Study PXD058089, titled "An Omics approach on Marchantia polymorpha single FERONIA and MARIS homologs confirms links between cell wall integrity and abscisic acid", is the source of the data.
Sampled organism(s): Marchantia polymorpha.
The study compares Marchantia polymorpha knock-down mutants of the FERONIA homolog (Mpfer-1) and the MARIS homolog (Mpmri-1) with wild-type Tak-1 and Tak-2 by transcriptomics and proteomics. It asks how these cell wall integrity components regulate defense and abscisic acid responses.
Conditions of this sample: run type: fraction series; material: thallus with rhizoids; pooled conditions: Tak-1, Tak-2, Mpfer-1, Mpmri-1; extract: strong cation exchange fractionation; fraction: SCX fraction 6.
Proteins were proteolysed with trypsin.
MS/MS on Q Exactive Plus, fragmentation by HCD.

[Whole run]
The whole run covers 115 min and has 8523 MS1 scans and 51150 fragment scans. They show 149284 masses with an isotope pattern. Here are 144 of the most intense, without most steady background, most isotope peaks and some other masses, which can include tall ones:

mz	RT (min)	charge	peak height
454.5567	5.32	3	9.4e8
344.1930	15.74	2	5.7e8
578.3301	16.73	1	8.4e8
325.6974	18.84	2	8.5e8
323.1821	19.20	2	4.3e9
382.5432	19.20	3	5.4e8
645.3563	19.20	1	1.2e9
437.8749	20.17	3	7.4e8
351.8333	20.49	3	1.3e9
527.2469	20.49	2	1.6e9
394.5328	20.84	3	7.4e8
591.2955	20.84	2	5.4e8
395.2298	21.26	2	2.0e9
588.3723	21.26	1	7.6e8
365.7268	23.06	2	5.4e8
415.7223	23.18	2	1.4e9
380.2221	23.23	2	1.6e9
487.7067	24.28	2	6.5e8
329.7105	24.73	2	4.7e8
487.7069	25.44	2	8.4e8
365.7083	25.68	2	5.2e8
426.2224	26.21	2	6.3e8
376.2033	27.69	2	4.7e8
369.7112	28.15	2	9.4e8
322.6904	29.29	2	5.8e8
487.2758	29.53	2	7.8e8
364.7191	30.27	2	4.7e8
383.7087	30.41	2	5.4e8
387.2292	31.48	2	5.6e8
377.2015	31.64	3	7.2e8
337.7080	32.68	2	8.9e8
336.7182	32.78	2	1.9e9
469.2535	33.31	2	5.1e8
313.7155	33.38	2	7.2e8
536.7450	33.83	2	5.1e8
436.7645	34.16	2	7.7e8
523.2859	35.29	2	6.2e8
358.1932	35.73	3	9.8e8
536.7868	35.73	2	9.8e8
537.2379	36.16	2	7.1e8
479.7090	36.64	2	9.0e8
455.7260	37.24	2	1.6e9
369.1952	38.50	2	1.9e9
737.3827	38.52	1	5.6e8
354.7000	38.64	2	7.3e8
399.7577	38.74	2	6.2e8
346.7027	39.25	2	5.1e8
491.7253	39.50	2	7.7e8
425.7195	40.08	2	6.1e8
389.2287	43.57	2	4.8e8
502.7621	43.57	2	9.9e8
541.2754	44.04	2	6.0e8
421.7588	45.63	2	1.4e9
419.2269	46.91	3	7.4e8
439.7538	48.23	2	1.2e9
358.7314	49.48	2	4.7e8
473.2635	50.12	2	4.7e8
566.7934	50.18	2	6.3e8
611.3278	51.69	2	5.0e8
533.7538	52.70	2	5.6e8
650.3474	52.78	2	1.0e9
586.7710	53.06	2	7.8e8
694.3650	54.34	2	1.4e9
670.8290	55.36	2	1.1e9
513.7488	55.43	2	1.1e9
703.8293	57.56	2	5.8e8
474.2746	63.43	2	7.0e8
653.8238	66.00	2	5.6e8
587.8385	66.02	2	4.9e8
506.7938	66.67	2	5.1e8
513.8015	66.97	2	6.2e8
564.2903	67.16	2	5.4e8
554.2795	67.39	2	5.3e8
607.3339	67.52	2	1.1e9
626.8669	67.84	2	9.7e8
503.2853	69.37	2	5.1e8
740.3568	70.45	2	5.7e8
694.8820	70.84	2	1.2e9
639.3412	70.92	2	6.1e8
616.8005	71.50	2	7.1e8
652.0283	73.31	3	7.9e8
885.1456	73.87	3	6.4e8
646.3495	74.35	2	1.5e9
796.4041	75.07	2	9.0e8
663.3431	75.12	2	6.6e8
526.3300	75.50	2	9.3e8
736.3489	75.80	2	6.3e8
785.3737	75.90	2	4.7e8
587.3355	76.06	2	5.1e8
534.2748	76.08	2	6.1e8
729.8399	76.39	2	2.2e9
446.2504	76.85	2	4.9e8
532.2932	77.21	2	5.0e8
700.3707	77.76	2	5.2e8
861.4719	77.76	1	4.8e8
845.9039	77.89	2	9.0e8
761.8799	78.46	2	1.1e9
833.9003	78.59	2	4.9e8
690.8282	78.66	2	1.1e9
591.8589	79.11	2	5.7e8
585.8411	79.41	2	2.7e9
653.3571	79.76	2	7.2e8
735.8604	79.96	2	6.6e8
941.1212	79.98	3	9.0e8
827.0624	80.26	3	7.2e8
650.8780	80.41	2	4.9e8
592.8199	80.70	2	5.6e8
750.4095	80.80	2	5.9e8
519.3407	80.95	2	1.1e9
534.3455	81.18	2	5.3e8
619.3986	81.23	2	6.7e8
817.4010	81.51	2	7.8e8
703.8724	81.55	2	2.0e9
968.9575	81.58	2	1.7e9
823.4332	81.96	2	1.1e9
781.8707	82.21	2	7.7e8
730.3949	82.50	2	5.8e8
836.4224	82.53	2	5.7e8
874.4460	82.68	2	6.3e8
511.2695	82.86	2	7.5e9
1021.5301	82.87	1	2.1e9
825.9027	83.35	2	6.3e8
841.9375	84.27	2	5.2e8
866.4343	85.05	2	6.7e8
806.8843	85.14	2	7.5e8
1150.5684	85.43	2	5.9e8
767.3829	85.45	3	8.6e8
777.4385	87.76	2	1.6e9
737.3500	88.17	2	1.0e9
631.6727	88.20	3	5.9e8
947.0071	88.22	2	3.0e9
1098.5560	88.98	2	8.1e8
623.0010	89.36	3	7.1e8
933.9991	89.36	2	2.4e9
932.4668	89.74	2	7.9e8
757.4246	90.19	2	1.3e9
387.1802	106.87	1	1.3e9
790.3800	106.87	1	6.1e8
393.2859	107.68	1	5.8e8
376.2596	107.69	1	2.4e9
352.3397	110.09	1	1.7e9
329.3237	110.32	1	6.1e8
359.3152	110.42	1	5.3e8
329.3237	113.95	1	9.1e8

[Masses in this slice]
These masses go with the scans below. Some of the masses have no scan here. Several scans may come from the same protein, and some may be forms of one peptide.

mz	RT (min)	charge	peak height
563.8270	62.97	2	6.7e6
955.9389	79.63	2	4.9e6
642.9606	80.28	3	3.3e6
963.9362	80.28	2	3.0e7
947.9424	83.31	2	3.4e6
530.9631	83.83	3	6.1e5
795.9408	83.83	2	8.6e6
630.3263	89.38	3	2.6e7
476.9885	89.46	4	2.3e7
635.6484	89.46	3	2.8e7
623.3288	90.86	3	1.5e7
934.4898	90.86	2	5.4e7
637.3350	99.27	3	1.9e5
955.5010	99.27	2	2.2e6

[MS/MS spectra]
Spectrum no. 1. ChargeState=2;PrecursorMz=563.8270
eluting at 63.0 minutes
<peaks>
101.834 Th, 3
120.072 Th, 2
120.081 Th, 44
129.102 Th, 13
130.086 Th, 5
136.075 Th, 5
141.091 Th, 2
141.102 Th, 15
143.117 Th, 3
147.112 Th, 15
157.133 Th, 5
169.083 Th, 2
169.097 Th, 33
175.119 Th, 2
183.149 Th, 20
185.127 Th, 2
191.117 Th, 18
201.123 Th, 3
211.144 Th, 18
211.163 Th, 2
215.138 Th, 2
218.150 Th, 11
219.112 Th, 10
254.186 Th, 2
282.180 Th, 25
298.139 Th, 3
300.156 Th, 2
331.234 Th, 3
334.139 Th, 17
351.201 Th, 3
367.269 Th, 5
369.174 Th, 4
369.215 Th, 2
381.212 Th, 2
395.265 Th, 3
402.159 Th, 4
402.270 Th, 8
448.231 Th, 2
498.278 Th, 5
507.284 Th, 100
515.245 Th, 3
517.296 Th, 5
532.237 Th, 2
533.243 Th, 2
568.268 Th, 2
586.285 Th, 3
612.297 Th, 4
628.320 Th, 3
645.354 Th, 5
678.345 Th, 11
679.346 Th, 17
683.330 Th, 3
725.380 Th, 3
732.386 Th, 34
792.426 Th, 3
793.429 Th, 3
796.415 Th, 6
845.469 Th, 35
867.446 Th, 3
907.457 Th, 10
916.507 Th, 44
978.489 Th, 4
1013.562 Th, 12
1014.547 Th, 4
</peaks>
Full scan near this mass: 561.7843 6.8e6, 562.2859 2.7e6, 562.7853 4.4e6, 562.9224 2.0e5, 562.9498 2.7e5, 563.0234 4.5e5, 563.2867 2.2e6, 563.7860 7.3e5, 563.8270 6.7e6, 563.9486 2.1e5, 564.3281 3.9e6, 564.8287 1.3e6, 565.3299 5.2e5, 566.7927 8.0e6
ID: LPALSQDALAK
Probability correct: 99%
From: Ribulose bisphosphate carboxylase small subunit domain-containing protein (Mp_4g06040, A0AAF6B6U5)
Peak identities:
mz,ion
129.10,y1-H2O
130.09,y1-NH3
141.10,internal-PA-CO
147.11,y1
157.13,internal-AL-CO
169.10,internal-PA
183.15,a2
185.13,internal-AL
201.12,y2-NH3
211.14,b2
218.15,y2
254.19,a3
282.18,b3
300.16,internal-DAL
331.23,y3
367.27,a4
369.22,internal-PALS
395.27,b4
402.16,internal-SQDA
402.27,y4
498.28,y10-H2O^2+
507.28,y10^2+
517.30,y5
612.30,internal-PALSQD
645.35,y6
725.38,b7
732.39,y7
796.42,b8
845.47,y8
916.51,y9
1013.56,y10

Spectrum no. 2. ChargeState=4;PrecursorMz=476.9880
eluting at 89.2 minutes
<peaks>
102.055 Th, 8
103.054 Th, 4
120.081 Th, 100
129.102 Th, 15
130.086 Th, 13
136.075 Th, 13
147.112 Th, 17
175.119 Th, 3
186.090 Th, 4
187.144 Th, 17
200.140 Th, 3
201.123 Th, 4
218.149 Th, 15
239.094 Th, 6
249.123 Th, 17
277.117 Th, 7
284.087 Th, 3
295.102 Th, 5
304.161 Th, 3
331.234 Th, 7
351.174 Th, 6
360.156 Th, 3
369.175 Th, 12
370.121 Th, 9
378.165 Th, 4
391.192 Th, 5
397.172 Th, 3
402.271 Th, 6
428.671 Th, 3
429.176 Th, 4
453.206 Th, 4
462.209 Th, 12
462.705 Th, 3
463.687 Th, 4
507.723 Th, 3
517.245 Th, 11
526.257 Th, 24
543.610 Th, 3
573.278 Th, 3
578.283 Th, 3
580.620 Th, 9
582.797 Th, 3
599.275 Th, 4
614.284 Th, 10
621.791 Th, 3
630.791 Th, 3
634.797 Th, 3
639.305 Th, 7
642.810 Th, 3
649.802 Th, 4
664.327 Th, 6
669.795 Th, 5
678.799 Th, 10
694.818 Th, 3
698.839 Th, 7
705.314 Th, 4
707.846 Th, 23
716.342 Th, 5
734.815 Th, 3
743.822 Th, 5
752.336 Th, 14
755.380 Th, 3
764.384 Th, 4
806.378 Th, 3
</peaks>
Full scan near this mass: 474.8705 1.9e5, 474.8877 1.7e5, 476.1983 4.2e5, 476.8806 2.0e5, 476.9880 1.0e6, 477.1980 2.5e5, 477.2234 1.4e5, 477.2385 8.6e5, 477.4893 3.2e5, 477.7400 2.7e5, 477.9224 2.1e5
Relative to scan 1, this peptide measures about 778.28 Da heavier. The peaks in common include that scan's y1, y2, y3 and y4.
ID: FETLSYLPALSQDALAK + a calcium ion in place of two protons (+37.947 Da) (site open)
Probability correct: 90%
From: Ribulose bisphosphate carboxylase small subunit domain-containing protein (Mp_4g06040, A0AAF6B6U5)
Peak identities:
mz,ion
102.06,immonium E
120.08,immonium F
129.10,y1-H2O
130.09,y1-NH3
136.08,immonium Y
147.11,y1
200.14,y2-H2O
201.12,y2-NH3
218.15,y2
249.12,a2
277.12,b2
331.23,y3
360.16,b3-H2O
378.17,b3
402.27,y4
526.26,y10^2+
578.28,b5
582.80,y11^2+
664.33,y12^2+
698.84,y13-H2O^2+
707.85,y13^2+
755.38,y14-H2O^2+
764.38,y14^2+

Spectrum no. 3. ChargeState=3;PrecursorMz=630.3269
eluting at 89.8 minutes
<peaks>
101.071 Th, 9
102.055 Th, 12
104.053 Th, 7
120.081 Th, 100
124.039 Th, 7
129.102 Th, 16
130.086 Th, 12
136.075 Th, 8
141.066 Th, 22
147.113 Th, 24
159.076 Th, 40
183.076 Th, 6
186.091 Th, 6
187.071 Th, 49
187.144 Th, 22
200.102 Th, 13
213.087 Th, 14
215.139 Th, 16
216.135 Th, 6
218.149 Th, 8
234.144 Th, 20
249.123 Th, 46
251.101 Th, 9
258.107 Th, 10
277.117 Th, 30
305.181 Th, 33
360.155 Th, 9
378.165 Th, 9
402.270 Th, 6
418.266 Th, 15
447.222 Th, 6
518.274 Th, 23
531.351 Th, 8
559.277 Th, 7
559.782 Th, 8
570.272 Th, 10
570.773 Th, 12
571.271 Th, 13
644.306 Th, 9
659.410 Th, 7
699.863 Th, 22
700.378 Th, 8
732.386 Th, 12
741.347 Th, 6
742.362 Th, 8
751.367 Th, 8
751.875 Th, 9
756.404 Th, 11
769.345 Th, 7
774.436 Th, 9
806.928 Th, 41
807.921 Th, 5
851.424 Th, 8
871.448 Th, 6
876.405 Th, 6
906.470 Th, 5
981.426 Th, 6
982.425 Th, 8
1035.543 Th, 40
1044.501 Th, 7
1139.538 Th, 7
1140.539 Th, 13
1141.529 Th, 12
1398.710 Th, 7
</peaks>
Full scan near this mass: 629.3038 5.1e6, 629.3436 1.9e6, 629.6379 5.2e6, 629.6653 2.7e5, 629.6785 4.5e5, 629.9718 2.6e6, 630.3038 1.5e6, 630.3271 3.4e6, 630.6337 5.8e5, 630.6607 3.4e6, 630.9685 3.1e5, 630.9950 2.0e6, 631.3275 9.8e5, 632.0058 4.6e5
ID: no confident match

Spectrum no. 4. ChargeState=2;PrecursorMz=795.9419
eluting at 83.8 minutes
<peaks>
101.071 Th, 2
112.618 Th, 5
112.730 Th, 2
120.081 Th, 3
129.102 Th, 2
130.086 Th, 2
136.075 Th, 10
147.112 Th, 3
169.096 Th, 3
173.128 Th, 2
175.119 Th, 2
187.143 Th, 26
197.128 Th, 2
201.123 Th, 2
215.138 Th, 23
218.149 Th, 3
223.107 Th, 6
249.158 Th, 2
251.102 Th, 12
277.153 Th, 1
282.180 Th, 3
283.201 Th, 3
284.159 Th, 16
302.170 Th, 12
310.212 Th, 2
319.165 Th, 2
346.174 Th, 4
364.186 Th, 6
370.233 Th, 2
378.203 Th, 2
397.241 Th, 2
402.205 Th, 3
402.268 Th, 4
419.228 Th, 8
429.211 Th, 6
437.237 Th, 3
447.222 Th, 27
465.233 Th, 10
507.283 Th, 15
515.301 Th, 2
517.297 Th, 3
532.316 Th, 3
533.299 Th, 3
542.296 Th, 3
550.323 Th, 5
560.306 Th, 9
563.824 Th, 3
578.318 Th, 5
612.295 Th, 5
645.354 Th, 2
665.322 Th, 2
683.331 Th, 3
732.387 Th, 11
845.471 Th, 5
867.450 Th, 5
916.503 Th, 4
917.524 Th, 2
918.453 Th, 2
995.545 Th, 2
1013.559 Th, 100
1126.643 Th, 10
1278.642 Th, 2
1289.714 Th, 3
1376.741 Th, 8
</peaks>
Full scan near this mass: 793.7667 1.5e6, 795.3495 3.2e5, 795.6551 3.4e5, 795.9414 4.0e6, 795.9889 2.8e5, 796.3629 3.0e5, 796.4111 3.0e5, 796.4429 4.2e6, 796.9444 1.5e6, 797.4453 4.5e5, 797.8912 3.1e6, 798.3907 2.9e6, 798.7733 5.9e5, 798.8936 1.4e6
Against scan 1, this peptide measures about 464.23 Da heavier. The peaks in common include scan 1's y4, y5, y6, y7, y8, y9, y10 and y10^2+.
ID: TLSYLPALSQDALAK
Probability correct: 99%
From: Ribulose bisphosphate carboxylase small subunit domain-containing protein (Mp_4g06040, A0AAF6B6U5)
Peak identities:
mz,ion
101.07,immonium Q
129.10,y1-H2O
130.09,y1-NH3
136.08,immonium Y
147.11,y1
169.10,internal-PA
187.14,a2
197.13,b2-H2O
201.12,y2-NH3
215.14,b2
218.15,y2
223.11,internal-SY-CO
249.16,internal-YL-CO
251.10,internal-SY
277.15,internal-YL
282.18,internal-LPA
284.16,b3-H2O
302.17,b3
346.17,internal-LSY-H2O
364.19,internal-LSY
402.27,y4
437.24,a4
447.22,b4-H2O
465.23,b4
507.28,y10^2+
517.30,y5
550.32,a5
560.31,b5-H2O
563.82,y11^2+
578.32,b5
612.30,internal-PALSQD
645.35,y6
732.39,y7
845.47,y8
916.50,y9
995.55,y10-H2O
1013.56,y10
1126.64,y11
1289.71,y12
1376.74,y13

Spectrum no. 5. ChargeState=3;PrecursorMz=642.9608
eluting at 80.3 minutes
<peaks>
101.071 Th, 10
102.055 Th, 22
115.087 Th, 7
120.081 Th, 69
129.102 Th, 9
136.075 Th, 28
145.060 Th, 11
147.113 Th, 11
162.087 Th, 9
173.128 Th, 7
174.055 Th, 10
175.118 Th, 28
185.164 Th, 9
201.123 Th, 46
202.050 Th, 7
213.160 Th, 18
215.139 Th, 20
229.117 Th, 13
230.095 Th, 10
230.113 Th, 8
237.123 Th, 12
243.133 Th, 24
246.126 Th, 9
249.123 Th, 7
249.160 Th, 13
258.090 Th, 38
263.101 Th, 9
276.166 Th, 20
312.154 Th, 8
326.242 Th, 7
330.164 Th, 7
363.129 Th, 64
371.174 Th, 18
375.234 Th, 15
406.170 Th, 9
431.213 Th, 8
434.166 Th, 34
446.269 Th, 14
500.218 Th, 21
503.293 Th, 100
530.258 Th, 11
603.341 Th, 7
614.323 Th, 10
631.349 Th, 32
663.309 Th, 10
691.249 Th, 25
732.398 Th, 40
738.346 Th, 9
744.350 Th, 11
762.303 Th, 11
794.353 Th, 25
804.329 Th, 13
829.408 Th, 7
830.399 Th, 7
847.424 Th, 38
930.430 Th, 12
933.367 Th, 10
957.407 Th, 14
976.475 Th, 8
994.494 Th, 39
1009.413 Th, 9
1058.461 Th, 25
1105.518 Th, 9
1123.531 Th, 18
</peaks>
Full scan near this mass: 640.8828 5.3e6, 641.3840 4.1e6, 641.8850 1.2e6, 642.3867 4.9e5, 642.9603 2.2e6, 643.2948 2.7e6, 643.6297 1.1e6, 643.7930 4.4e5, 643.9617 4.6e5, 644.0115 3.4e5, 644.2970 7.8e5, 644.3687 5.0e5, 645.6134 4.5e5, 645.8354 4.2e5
ID: SGW(diox)APC(cam)IEFDTQGAVTR
Probability correct: 90%
From: Ribulose bisphosphate carboxylase small subunit domain-containing protein (Mp_4g06040, A0AAF6B6U5)
Peak identities:
mz,ion
101.07,immonium Q
102.06,immonium E
120.08,immonium F
145.06,b2
173.13,internal-VT-CO
175.12,y1
201.12,internal-VT
215.14,internal-IE-CO
230.10,internal-PC(cam)-CO
230.11,internal-TQ
243.13,internal-IE
258.09,internal-PC(cam)
263.10,internal-FD
276.17,y2
363.13,b3
371.17,internal-PC(cam)I
375.23,y3
406.17,a4
434.17,b4
446.27,y4
500.22,internal-PC(cam)IE
503.29,y5
614.32,y6-NH3
631.35,y6
691.25,b6
732.40,y7
738.35,y13-H2O^2+
804.33,b7
829.41,y8-H2O
830.40,y8-NH3
847.42,y8
933.37,b8
976.48,y9-H2O
994.49,y9
1105.52,y10-H2O
1123.53,y10

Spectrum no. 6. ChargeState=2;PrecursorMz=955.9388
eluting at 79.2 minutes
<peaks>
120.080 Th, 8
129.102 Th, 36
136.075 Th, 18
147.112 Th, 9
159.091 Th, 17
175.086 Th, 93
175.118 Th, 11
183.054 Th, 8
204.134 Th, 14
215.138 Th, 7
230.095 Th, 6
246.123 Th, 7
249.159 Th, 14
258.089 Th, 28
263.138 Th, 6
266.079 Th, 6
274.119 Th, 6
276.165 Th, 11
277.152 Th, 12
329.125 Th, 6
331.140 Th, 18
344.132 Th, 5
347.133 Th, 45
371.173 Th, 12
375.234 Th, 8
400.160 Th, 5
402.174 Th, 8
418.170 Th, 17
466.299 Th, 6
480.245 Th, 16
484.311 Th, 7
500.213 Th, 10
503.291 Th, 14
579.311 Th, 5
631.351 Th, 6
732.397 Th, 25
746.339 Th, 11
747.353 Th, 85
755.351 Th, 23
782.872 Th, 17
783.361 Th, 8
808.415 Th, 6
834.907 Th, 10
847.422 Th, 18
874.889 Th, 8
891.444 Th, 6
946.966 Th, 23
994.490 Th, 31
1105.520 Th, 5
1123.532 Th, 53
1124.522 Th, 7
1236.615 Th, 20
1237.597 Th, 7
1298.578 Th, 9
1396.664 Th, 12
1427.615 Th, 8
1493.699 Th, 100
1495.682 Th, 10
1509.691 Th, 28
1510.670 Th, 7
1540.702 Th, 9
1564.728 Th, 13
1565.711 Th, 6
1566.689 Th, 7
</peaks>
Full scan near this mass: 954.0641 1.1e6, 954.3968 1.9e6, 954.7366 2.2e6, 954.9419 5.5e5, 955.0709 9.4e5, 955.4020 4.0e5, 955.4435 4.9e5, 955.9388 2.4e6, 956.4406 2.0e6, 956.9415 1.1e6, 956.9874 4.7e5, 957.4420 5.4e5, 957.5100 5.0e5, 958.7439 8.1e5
Compared with scan 5, this peptide measures about 16.00 Da lighter. Recurring here: that scan's y2, y3, y5, y6, y7, y8, y9 and y10. Moved by the same mass: that scan's b3 to 347.13, b4 to 418.17.
ID: SGW(ox)APC(cam)IEFDTQGAVTR
Probability correct: 70%
From: Ribulose bisphosphate carboxylase small subunit domain-containing protein (Mp_4g06040, A0AAF6B6U5), if the peptide is right
Peak identities:
mz,ion
120.08,immonium F
159.09,immonium W
175.12,y1
230.10,internal-PC(cam)-CO
246.12,internal-W(ox)A-CO
258.09,internal-PC(cam)
274.12,internal-W(ox)A
276.17,y2
329.13,b3-H2O
331.14,internal-GW(ox)A
347.13,b3
371.17,internal-PC(cam)I
375.23,y3
400.16,b4-H2O
418.17,b4
500.21,internal-PC(cam)IE
503.29,y5
631.35,y6
732.40,y7
747.35,y13^2+
782.87,y14^2+
847.42,y8
994.49,y9
1105.52,y10-H2O
1123.53,y10
1236.62,y11
1493.70,y13
1564.73,y14

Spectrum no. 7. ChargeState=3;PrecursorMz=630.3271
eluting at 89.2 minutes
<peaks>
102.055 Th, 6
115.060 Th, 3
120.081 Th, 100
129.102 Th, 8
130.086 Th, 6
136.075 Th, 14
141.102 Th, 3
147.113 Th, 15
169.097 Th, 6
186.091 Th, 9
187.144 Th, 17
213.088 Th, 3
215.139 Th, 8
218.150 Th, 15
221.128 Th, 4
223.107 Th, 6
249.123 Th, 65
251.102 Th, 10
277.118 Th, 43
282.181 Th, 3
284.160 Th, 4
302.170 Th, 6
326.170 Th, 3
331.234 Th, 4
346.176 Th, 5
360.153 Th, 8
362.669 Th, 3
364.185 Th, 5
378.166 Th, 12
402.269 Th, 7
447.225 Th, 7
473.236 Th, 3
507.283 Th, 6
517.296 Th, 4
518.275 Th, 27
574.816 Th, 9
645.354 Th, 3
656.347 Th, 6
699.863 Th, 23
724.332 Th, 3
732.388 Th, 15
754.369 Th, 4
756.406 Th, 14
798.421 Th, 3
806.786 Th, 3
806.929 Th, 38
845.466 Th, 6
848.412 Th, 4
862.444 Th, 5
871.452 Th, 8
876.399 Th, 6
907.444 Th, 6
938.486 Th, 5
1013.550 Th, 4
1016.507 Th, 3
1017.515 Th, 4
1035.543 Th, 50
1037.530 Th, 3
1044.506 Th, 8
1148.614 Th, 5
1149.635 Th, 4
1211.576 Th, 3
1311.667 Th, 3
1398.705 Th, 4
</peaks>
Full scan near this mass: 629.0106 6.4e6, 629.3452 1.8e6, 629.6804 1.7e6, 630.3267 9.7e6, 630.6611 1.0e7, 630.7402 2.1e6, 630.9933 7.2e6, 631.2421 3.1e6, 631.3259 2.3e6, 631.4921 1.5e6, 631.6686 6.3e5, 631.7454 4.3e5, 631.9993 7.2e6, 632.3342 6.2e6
ID: no reliable match

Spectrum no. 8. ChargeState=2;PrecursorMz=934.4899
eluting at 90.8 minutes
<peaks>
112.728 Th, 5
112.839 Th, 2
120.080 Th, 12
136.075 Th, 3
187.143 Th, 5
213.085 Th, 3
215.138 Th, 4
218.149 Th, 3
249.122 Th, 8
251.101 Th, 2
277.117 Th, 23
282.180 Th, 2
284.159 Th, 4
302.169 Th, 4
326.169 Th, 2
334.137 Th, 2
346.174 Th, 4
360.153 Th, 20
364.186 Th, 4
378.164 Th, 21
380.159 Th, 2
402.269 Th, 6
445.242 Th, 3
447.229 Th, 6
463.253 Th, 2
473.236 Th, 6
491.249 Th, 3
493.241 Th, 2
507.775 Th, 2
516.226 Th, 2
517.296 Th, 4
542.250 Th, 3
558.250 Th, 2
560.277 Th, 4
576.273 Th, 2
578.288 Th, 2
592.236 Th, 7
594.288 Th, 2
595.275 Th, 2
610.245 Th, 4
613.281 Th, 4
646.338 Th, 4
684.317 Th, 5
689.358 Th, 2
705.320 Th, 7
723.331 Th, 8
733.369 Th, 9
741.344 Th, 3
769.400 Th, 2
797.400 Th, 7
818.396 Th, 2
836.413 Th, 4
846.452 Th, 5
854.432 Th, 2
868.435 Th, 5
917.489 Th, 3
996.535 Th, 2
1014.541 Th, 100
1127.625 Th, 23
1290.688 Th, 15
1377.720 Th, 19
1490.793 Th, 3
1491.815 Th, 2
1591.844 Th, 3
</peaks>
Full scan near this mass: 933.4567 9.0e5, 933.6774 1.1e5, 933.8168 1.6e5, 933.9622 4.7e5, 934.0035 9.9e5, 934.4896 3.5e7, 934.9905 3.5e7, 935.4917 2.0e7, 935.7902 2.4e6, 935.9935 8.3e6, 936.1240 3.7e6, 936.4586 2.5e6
Relative to scan 2, the neutral mass is about 36.96 Da lighter. The peaks in common include that scan's b2, b3, y2 and y4. Shifted by that mass, divided by the ion's charge: that scan's y10^2+ to 507.78, y13^2+ to 689.36.
ID: FETLSYLPALSQ(deam)DALAK
Probability correct: 99%
From: Ribulose bisphosphate carboxylase small subunit domain-containing protein (Mp_4g06040, A0AAF6B6U5)
Peak identities:
mz,ion
120.08,immonium F
136.08,immonium Y
187.14,internal-TL-CO
215.14,internal-TL
218.15,y2
249.12,a2
251.10,internal-SY
277.12,b2
282.18,internal-LPA
284.16,internal-TLS-H2O
302.17,internal-TLS
346.17,internal-LSY-H2O
360.15,b3-H2O
364.19,internal-LSY
378.16,b3
402.27,y4
445.24,internal-YLPA
463.25,a4
473.24,b4-H2O
491.25,b4
507.78,y10^2+
517.30,y5
613.28,internal-PALSQ(deam)D
646.34,y6
689.36,y13^2+
723.33,b6-H2O
733.37,y7
741.34,b6
836.41,b7-H2O
846.45,y8
854.43,b7
917.49,y9
996.54,y10-H2O
1014.54,y10
1127.63,y11
1290.69,y12
1377.72,y13
1490.79,y14
1591.84,y15

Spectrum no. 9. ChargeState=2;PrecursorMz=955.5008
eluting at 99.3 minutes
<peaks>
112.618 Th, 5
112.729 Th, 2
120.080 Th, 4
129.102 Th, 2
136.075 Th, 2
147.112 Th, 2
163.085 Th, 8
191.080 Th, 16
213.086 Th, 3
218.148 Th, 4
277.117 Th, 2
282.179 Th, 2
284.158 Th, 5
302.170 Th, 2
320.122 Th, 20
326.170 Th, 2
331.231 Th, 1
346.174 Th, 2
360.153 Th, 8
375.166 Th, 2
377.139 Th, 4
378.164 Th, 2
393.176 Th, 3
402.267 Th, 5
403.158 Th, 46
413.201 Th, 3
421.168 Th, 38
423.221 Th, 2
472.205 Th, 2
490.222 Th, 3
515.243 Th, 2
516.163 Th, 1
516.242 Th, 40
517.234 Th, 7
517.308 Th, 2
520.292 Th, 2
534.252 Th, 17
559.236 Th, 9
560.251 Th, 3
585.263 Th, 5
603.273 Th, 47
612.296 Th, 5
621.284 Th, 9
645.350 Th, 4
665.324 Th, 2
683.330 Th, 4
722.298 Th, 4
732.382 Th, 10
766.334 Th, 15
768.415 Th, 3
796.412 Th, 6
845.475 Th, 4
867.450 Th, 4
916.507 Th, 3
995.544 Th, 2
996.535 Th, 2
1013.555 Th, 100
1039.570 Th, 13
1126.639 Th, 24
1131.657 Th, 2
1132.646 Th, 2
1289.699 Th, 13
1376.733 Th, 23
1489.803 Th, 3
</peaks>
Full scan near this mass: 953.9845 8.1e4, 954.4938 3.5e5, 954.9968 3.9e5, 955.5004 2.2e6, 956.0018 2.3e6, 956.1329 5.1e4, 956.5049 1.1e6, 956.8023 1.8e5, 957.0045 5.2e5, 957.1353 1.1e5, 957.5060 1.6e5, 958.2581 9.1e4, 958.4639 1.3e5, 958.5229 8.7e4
Against scan 2, the neutral mass is about 5.06 Da heavier. Shared peaks include that scan's y1, y2, y3 and y4.
ID: (carb)-FETLSYLPALSQDALAK
Probability correct: 90%
From: Ribulose bisphosphate carboxylase small subunit domain-containing protein (Mp_4g06040, A0AAF6B6U5)
Peak identities:
mz,ion
120.08,immonium F
129.10,y1-H2O
136.08,immonium Y
147.11,y1
163.09,a1
191.08,b1
218.15,y2
282.18,internal-LPA
284.16,internal-TLS-H2O
302.17,internal-TLS
320.12,b2
331.23,y3
393.18,a3
402.27,y4
403.16,b3-H2O
421.17,b3
516.24,b4-H2O
534.25,b4
603.27,b5-H2O
612.30,internal-PALSQD
621.28,b5
645.35,y6
732.38,y7
766.33,b6-H2O
916.51,y9
995.54,y10-H2O
996.54,y10-NH3
1013.56,y10
1126.64,y11
1289.70,y12
1376.73,y13
1489.80,y14

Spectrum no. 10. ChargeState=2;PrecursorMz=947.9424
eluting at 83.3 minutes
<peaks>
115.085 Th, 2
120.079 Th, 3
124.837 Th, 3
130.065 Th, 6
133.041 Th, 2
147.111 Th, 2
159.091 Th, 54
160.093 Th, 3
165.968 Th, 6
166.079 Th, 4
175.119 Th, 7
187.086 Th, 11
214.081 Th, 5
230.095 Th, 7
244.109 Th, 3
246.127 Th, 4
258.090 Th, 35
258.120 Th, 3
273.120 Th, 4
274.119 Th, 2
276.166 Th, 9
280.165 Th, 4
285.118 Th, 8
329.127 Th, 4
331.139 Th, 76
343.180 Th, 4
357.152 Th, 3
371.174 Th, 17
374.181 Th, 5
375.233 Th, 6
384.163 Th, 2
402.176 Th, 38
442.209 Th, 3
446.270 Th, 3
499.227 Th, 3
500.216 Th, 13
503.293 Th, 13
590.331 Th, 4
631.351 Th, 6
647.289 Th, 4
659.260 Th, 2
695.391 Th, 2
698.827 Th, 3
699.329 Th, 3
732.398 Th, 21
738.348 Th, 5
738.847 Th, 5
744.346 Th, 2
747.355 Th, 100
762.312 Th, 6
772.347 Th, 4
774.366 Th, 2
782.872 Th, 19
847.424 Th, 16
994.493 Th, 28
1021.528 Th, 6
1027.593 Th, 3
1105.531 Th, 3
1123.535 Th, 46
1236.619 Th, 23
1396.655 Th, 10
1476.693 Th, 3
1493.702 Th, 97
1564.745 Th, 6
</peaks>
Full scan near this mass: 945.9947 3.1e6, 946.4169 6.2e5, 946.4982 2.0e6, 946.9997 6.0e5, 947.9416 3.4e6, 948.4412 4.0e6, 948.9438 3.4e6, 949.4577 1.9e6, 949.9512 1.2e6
Relative to scan 5, the neutral mass is about 31.99 Da lighter. The peaks in common include that scan's y3, y4, y5, y6, y7, y8, y9 and y10. Moved by the same mass: scan 5's b3 to 331.14, b4 to 402.18, b6 to 659.26, b7 to 772.35.
ID: SGWAPC(cam)IEFDTQGAVTR
Probability correct: 99%
From: Ribulose bisphosphate carboxylase small subunit domain-containing protein (Mp_4g06040, A0AAF6B6U5)
Peak identities:
mz,ion
120.08,immonium F
133.04,immonium C(cam)
159.09,immonium W
160.09,immonium W M+1
175.12,y1
230.10,internal-PC(cam)-CO
244.11,internal-GW
246.13,internal-C(cam)I-CO
258.09,internal-PC(cam)
274.12,internal-C(cam)I
276.17,y2
329.13,internal-APC(cam)
331.14,b3
371.17,internal-PC(cam)I
374.18,a4
375.23,y3
384.16,b4-H2O
402.18,b4
442.21,internal-APC(cam)I
446.27,y4
499.23,b5
500.22,internal-PC(cam)IE
503.29,y5
631.35,y6
659.26,b6
698.83,y12^2+
699.33,y12^2+ M+1
732.40,y7
738.35,y13-H2O^2+
738.85,y13-NH3^2+
744.35,a7
747.36,y13^2+
762.31,internal-PC(cam)IEFD
772.35,b7
774.37,y14-NH3^2+
782.87,y14^2+
847.42,y8
994.49,y9
1105.53,y10-H2O
1123.54,y10
1236.62,y11
1396.66,y12
1493.70,y13
1564.75,y14

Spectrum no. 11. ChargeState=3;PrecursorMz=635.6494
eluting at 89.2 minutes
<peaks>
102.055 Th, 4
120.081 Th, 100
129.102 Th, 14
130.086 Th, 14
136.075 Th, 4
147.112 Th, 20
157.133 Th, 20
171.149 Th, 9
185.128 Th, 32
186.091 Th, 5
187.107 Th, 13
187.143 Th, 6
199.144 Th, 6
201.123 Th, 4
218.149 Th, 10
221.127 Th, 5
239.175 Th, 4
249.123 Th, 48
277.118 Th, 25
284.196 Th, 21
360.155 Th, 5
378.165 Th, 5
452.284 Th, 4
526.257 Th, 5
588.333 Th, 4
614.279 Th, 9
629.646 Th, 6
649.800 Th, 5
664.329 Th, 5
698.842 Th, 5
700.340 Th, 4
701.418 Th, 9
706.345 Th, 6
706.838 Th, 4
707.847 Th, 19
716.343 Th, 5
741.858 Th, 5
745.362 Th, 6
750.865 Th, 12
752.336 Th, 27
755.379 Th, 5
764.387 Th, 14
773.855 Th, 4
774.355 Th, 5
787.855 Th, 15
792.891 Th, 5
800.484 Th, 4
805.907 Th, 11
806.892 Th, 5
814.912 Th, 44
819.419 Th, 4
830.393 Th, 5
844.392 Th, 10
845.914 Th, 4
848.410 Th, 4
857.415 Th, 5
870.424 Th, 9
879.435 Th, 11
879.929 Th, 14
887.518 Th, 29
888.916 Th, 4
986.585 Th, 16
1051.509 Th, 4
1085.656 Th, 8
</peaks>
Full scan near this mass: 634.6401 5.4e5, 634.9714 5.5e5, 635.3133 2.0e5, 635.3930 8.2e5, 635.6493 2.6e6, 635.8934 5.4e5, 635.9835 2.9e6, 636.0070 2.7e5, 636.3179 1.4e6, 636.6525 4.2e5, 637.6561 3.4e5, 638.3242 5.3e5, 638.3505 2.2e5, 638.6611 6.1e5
The same neutral mass as scan 2, at another charge and at about the same time. Recurring here: scan 2's b2, b3, y1, y2, y10^2+, y12^2+, y13^2+ and y14^2+.
ID: FETLSYLPALSQDALAK plus a calcium ion in place of two protons (+37.947 Da), site not determined
Probability correct: 90%
From: Ribulose bisphosphate carboxylase small subunit domain-containing protein (Mp_4g06040, A0AAF6B6U5)
Peak identities:
mz,ion
102.06,immonium E
120.08,immonium F
129.10,y1-H2O
130.09,y1-NH3
136.08,immonium Y
147.11,y1
157.13,internal-AL-CO
185.13,internal-AL
201.12,y2-NH3
218.15,y2
249.12,a2
277.12,b2
360.16,b3-H2O
378.17,b3
526.26,y10^2+
629.65,p-H2O^3+
664.33,y12^2+
698.84,y13-H2O^2+
707.85,y13^2+
755.38,y14-H2O^2+
764.39,y14^2+
805.91,y15-H2O^2+
814.91,y15^2+
870.42,y16-H2O^2+
879.44,y16^2+
879.93,y16^2+ M+1
1051.51,y10

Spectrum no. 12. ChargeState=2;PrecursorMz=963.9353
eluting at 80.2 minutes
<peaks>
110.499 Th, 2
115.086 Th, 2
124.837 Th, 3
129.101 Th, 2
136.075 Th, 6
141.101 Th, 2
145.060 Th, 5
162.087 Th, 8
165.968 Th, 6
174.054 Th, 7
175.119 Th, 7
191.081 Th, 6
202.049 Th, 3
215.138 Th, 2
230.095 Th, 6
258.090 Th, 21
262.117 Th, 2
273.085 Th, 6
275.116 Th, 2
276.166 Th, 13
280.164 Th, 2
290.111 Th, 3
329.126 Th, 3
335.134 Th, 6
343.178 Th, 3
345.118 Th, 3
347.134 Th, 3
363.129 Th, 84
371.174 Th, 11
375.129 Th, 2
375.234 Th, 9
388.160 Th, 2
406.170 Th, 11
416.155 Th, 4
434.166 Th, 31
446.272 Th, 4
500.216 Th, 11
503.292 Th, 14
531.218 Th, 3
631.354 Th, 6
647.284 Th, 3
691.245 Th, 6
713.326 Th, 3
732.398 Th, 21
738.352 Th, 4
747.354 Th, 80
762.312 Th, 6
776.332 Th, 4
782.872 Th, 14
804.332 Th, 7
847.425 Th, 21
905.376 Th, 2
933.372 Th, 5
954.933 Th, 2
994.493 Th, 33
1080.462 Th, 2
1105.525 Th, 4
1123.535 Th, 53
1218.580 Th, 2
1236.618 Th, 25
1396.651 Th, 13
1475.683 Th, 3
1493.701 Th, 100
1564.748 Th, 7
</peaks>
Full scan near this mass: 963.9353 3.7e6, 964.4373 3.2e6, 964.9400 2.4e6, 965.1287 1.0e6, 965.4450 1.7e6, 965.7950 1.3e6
The same neutral mass as scan 5, at another charge and at about the same time. The peaks in common include scan 5's y3, y4, y5, y6, y7, y8, y9 and y10.
ID: SGW(diox)APC(cam)IEFDTQGAVTR
Probability correct: 90%
From: Ribulose bisphosphate carboxylase small subunit domain-containing protein (Mp_4g06040, A0AAF6B6U5)
Peak identities:
mz,ion
145.06,b2
175.12,y1
230.10,internal-PC(cam)-CO
258.09,internal-PC(cam)
262.12,internal-W(diox)A-CO
276.17,y2
290.11,internal-W(diox)A
329.13,internal-APC(cam)
335.13,a3
345.12,b3-H2O
347.13,internal-GW(diox)A
363.13,b3
371.17,internal-PC(cam)I
375.23,y3
406.17,a4
416.16,b4-H2O
434.17,b4
446.27,y4
500.22,internal-PC(cam)IE
503.29,y5
531.22,b5
631.35,y6
647.28,internal-PC(cam)IEF
691.25,b6
732.40,y7
738.35,y13-H2O^2+
747.35,y13^2+
762.31,internal-PC(cam)IEFD
776.33,a7
782.87,y14^2+
804.33,b7
847.43,y8
905.38,a8
933.37,b8
954.93,p-H2O^2+
994.49,y9
1105.53,y10-H2O
1123.54,y10
1236.62,y11
1396.65,y12
1475.68,y13-H2O
1493.70,y13
1564.75,y14

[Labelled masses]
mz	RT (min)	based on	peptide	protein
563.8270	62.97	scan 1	LPALSQDALAK	Ribulose bisphosphate carboxylase small subunit domain-containing protein (A0AAF6B6U5)
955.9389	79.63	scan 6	SGW(ox)APC(cam)IEFDTQGAVTR (uncertain)	Ribulose bisphosphate carboxylase small subunit domain-containing protein (A0AAF6B6U5), if the peptide is right
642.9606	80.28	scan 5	SGW(diox)APC(cam)IEFDTQGAVTR	Ribulose bisphosphate carboxylase small subunit domain-containing protein (A0AAF6B6U5)
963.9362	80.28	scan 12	SGW(diox)APC(cam)IEFDTQGAVTR	Ribulose bisphosphate carboxylase small subunit domain-containing protein (A0AAF6B6U5)
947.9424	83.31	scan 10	SGWAPC(cam)IEFDTQGAVTR	Ribulose bisphosphate carboxylase small subunit domain-containing protein (A0AAF6B6U5)
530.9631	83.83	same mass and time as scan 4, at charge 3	TLSYLPALSQDALAK	Ribulose bisphosphate carboxylase small subunit domain-containing protein (A0AAF6B6U5)
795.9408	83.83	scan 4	TLSYLPALSQDALAK	Ribulose bisphosphate carboxylase small subunit domain-containing protein (A0AAF6B6U5)
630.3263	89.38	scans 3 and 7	unknown	-
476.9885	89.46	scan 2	FETLSYLPALSQDALAK and a calcium ion in place of two protons (+37.947 Da), position not fixed by the fragments	Ribulose bisphosphate carboxylase small subunit domain-containing protein (A0AAF6B6U5)
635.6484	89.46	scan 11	FETLSYLPALSQDALAK, carrying a calcium ion in place of two protons (+37.947 Da) at an undetermined site	Ribulose bisphosphate carboxylase small subunit domain-containing protein (A0AAF6B6U5)
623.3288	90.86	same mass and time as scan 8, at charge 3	FETLSYLPALSQ(deam)DALAK	Ribulose bisphosphate carboxylase small subunit domain-containing protein (A0AAF6B6U5)
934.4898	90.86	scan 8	FETLSYLPALSQ(deam)DALAK	Ribulose bisphosphate carboxylase small subunit domain-containing protein (A0AAF6B6U5)
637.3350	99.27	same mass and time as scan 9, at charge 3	(carb)-FETLSYLPALSQDALAK	Ribulose bisphosphate carboxylase small subunit domain-containing protein (A0AAF6B6U5)
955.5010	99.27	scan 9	(carb)-FETLSYLPALSQDALAK	Ribulose bisphosphate carboxylase small subunit domain-containing protein (A0AAF6B6U5)

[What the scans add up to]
- Scans 1, 2, 4, 5, 8, 9, 10, 11 and 12: 4 peptides of Ribulose bisphosphate carboxylase small subunit domain-containing protein (Mp_4g06040, A0AAF6B6U5). These scans cover residues 71-87 and 95-111 of its 248 residues. Scan 6 may belong here too.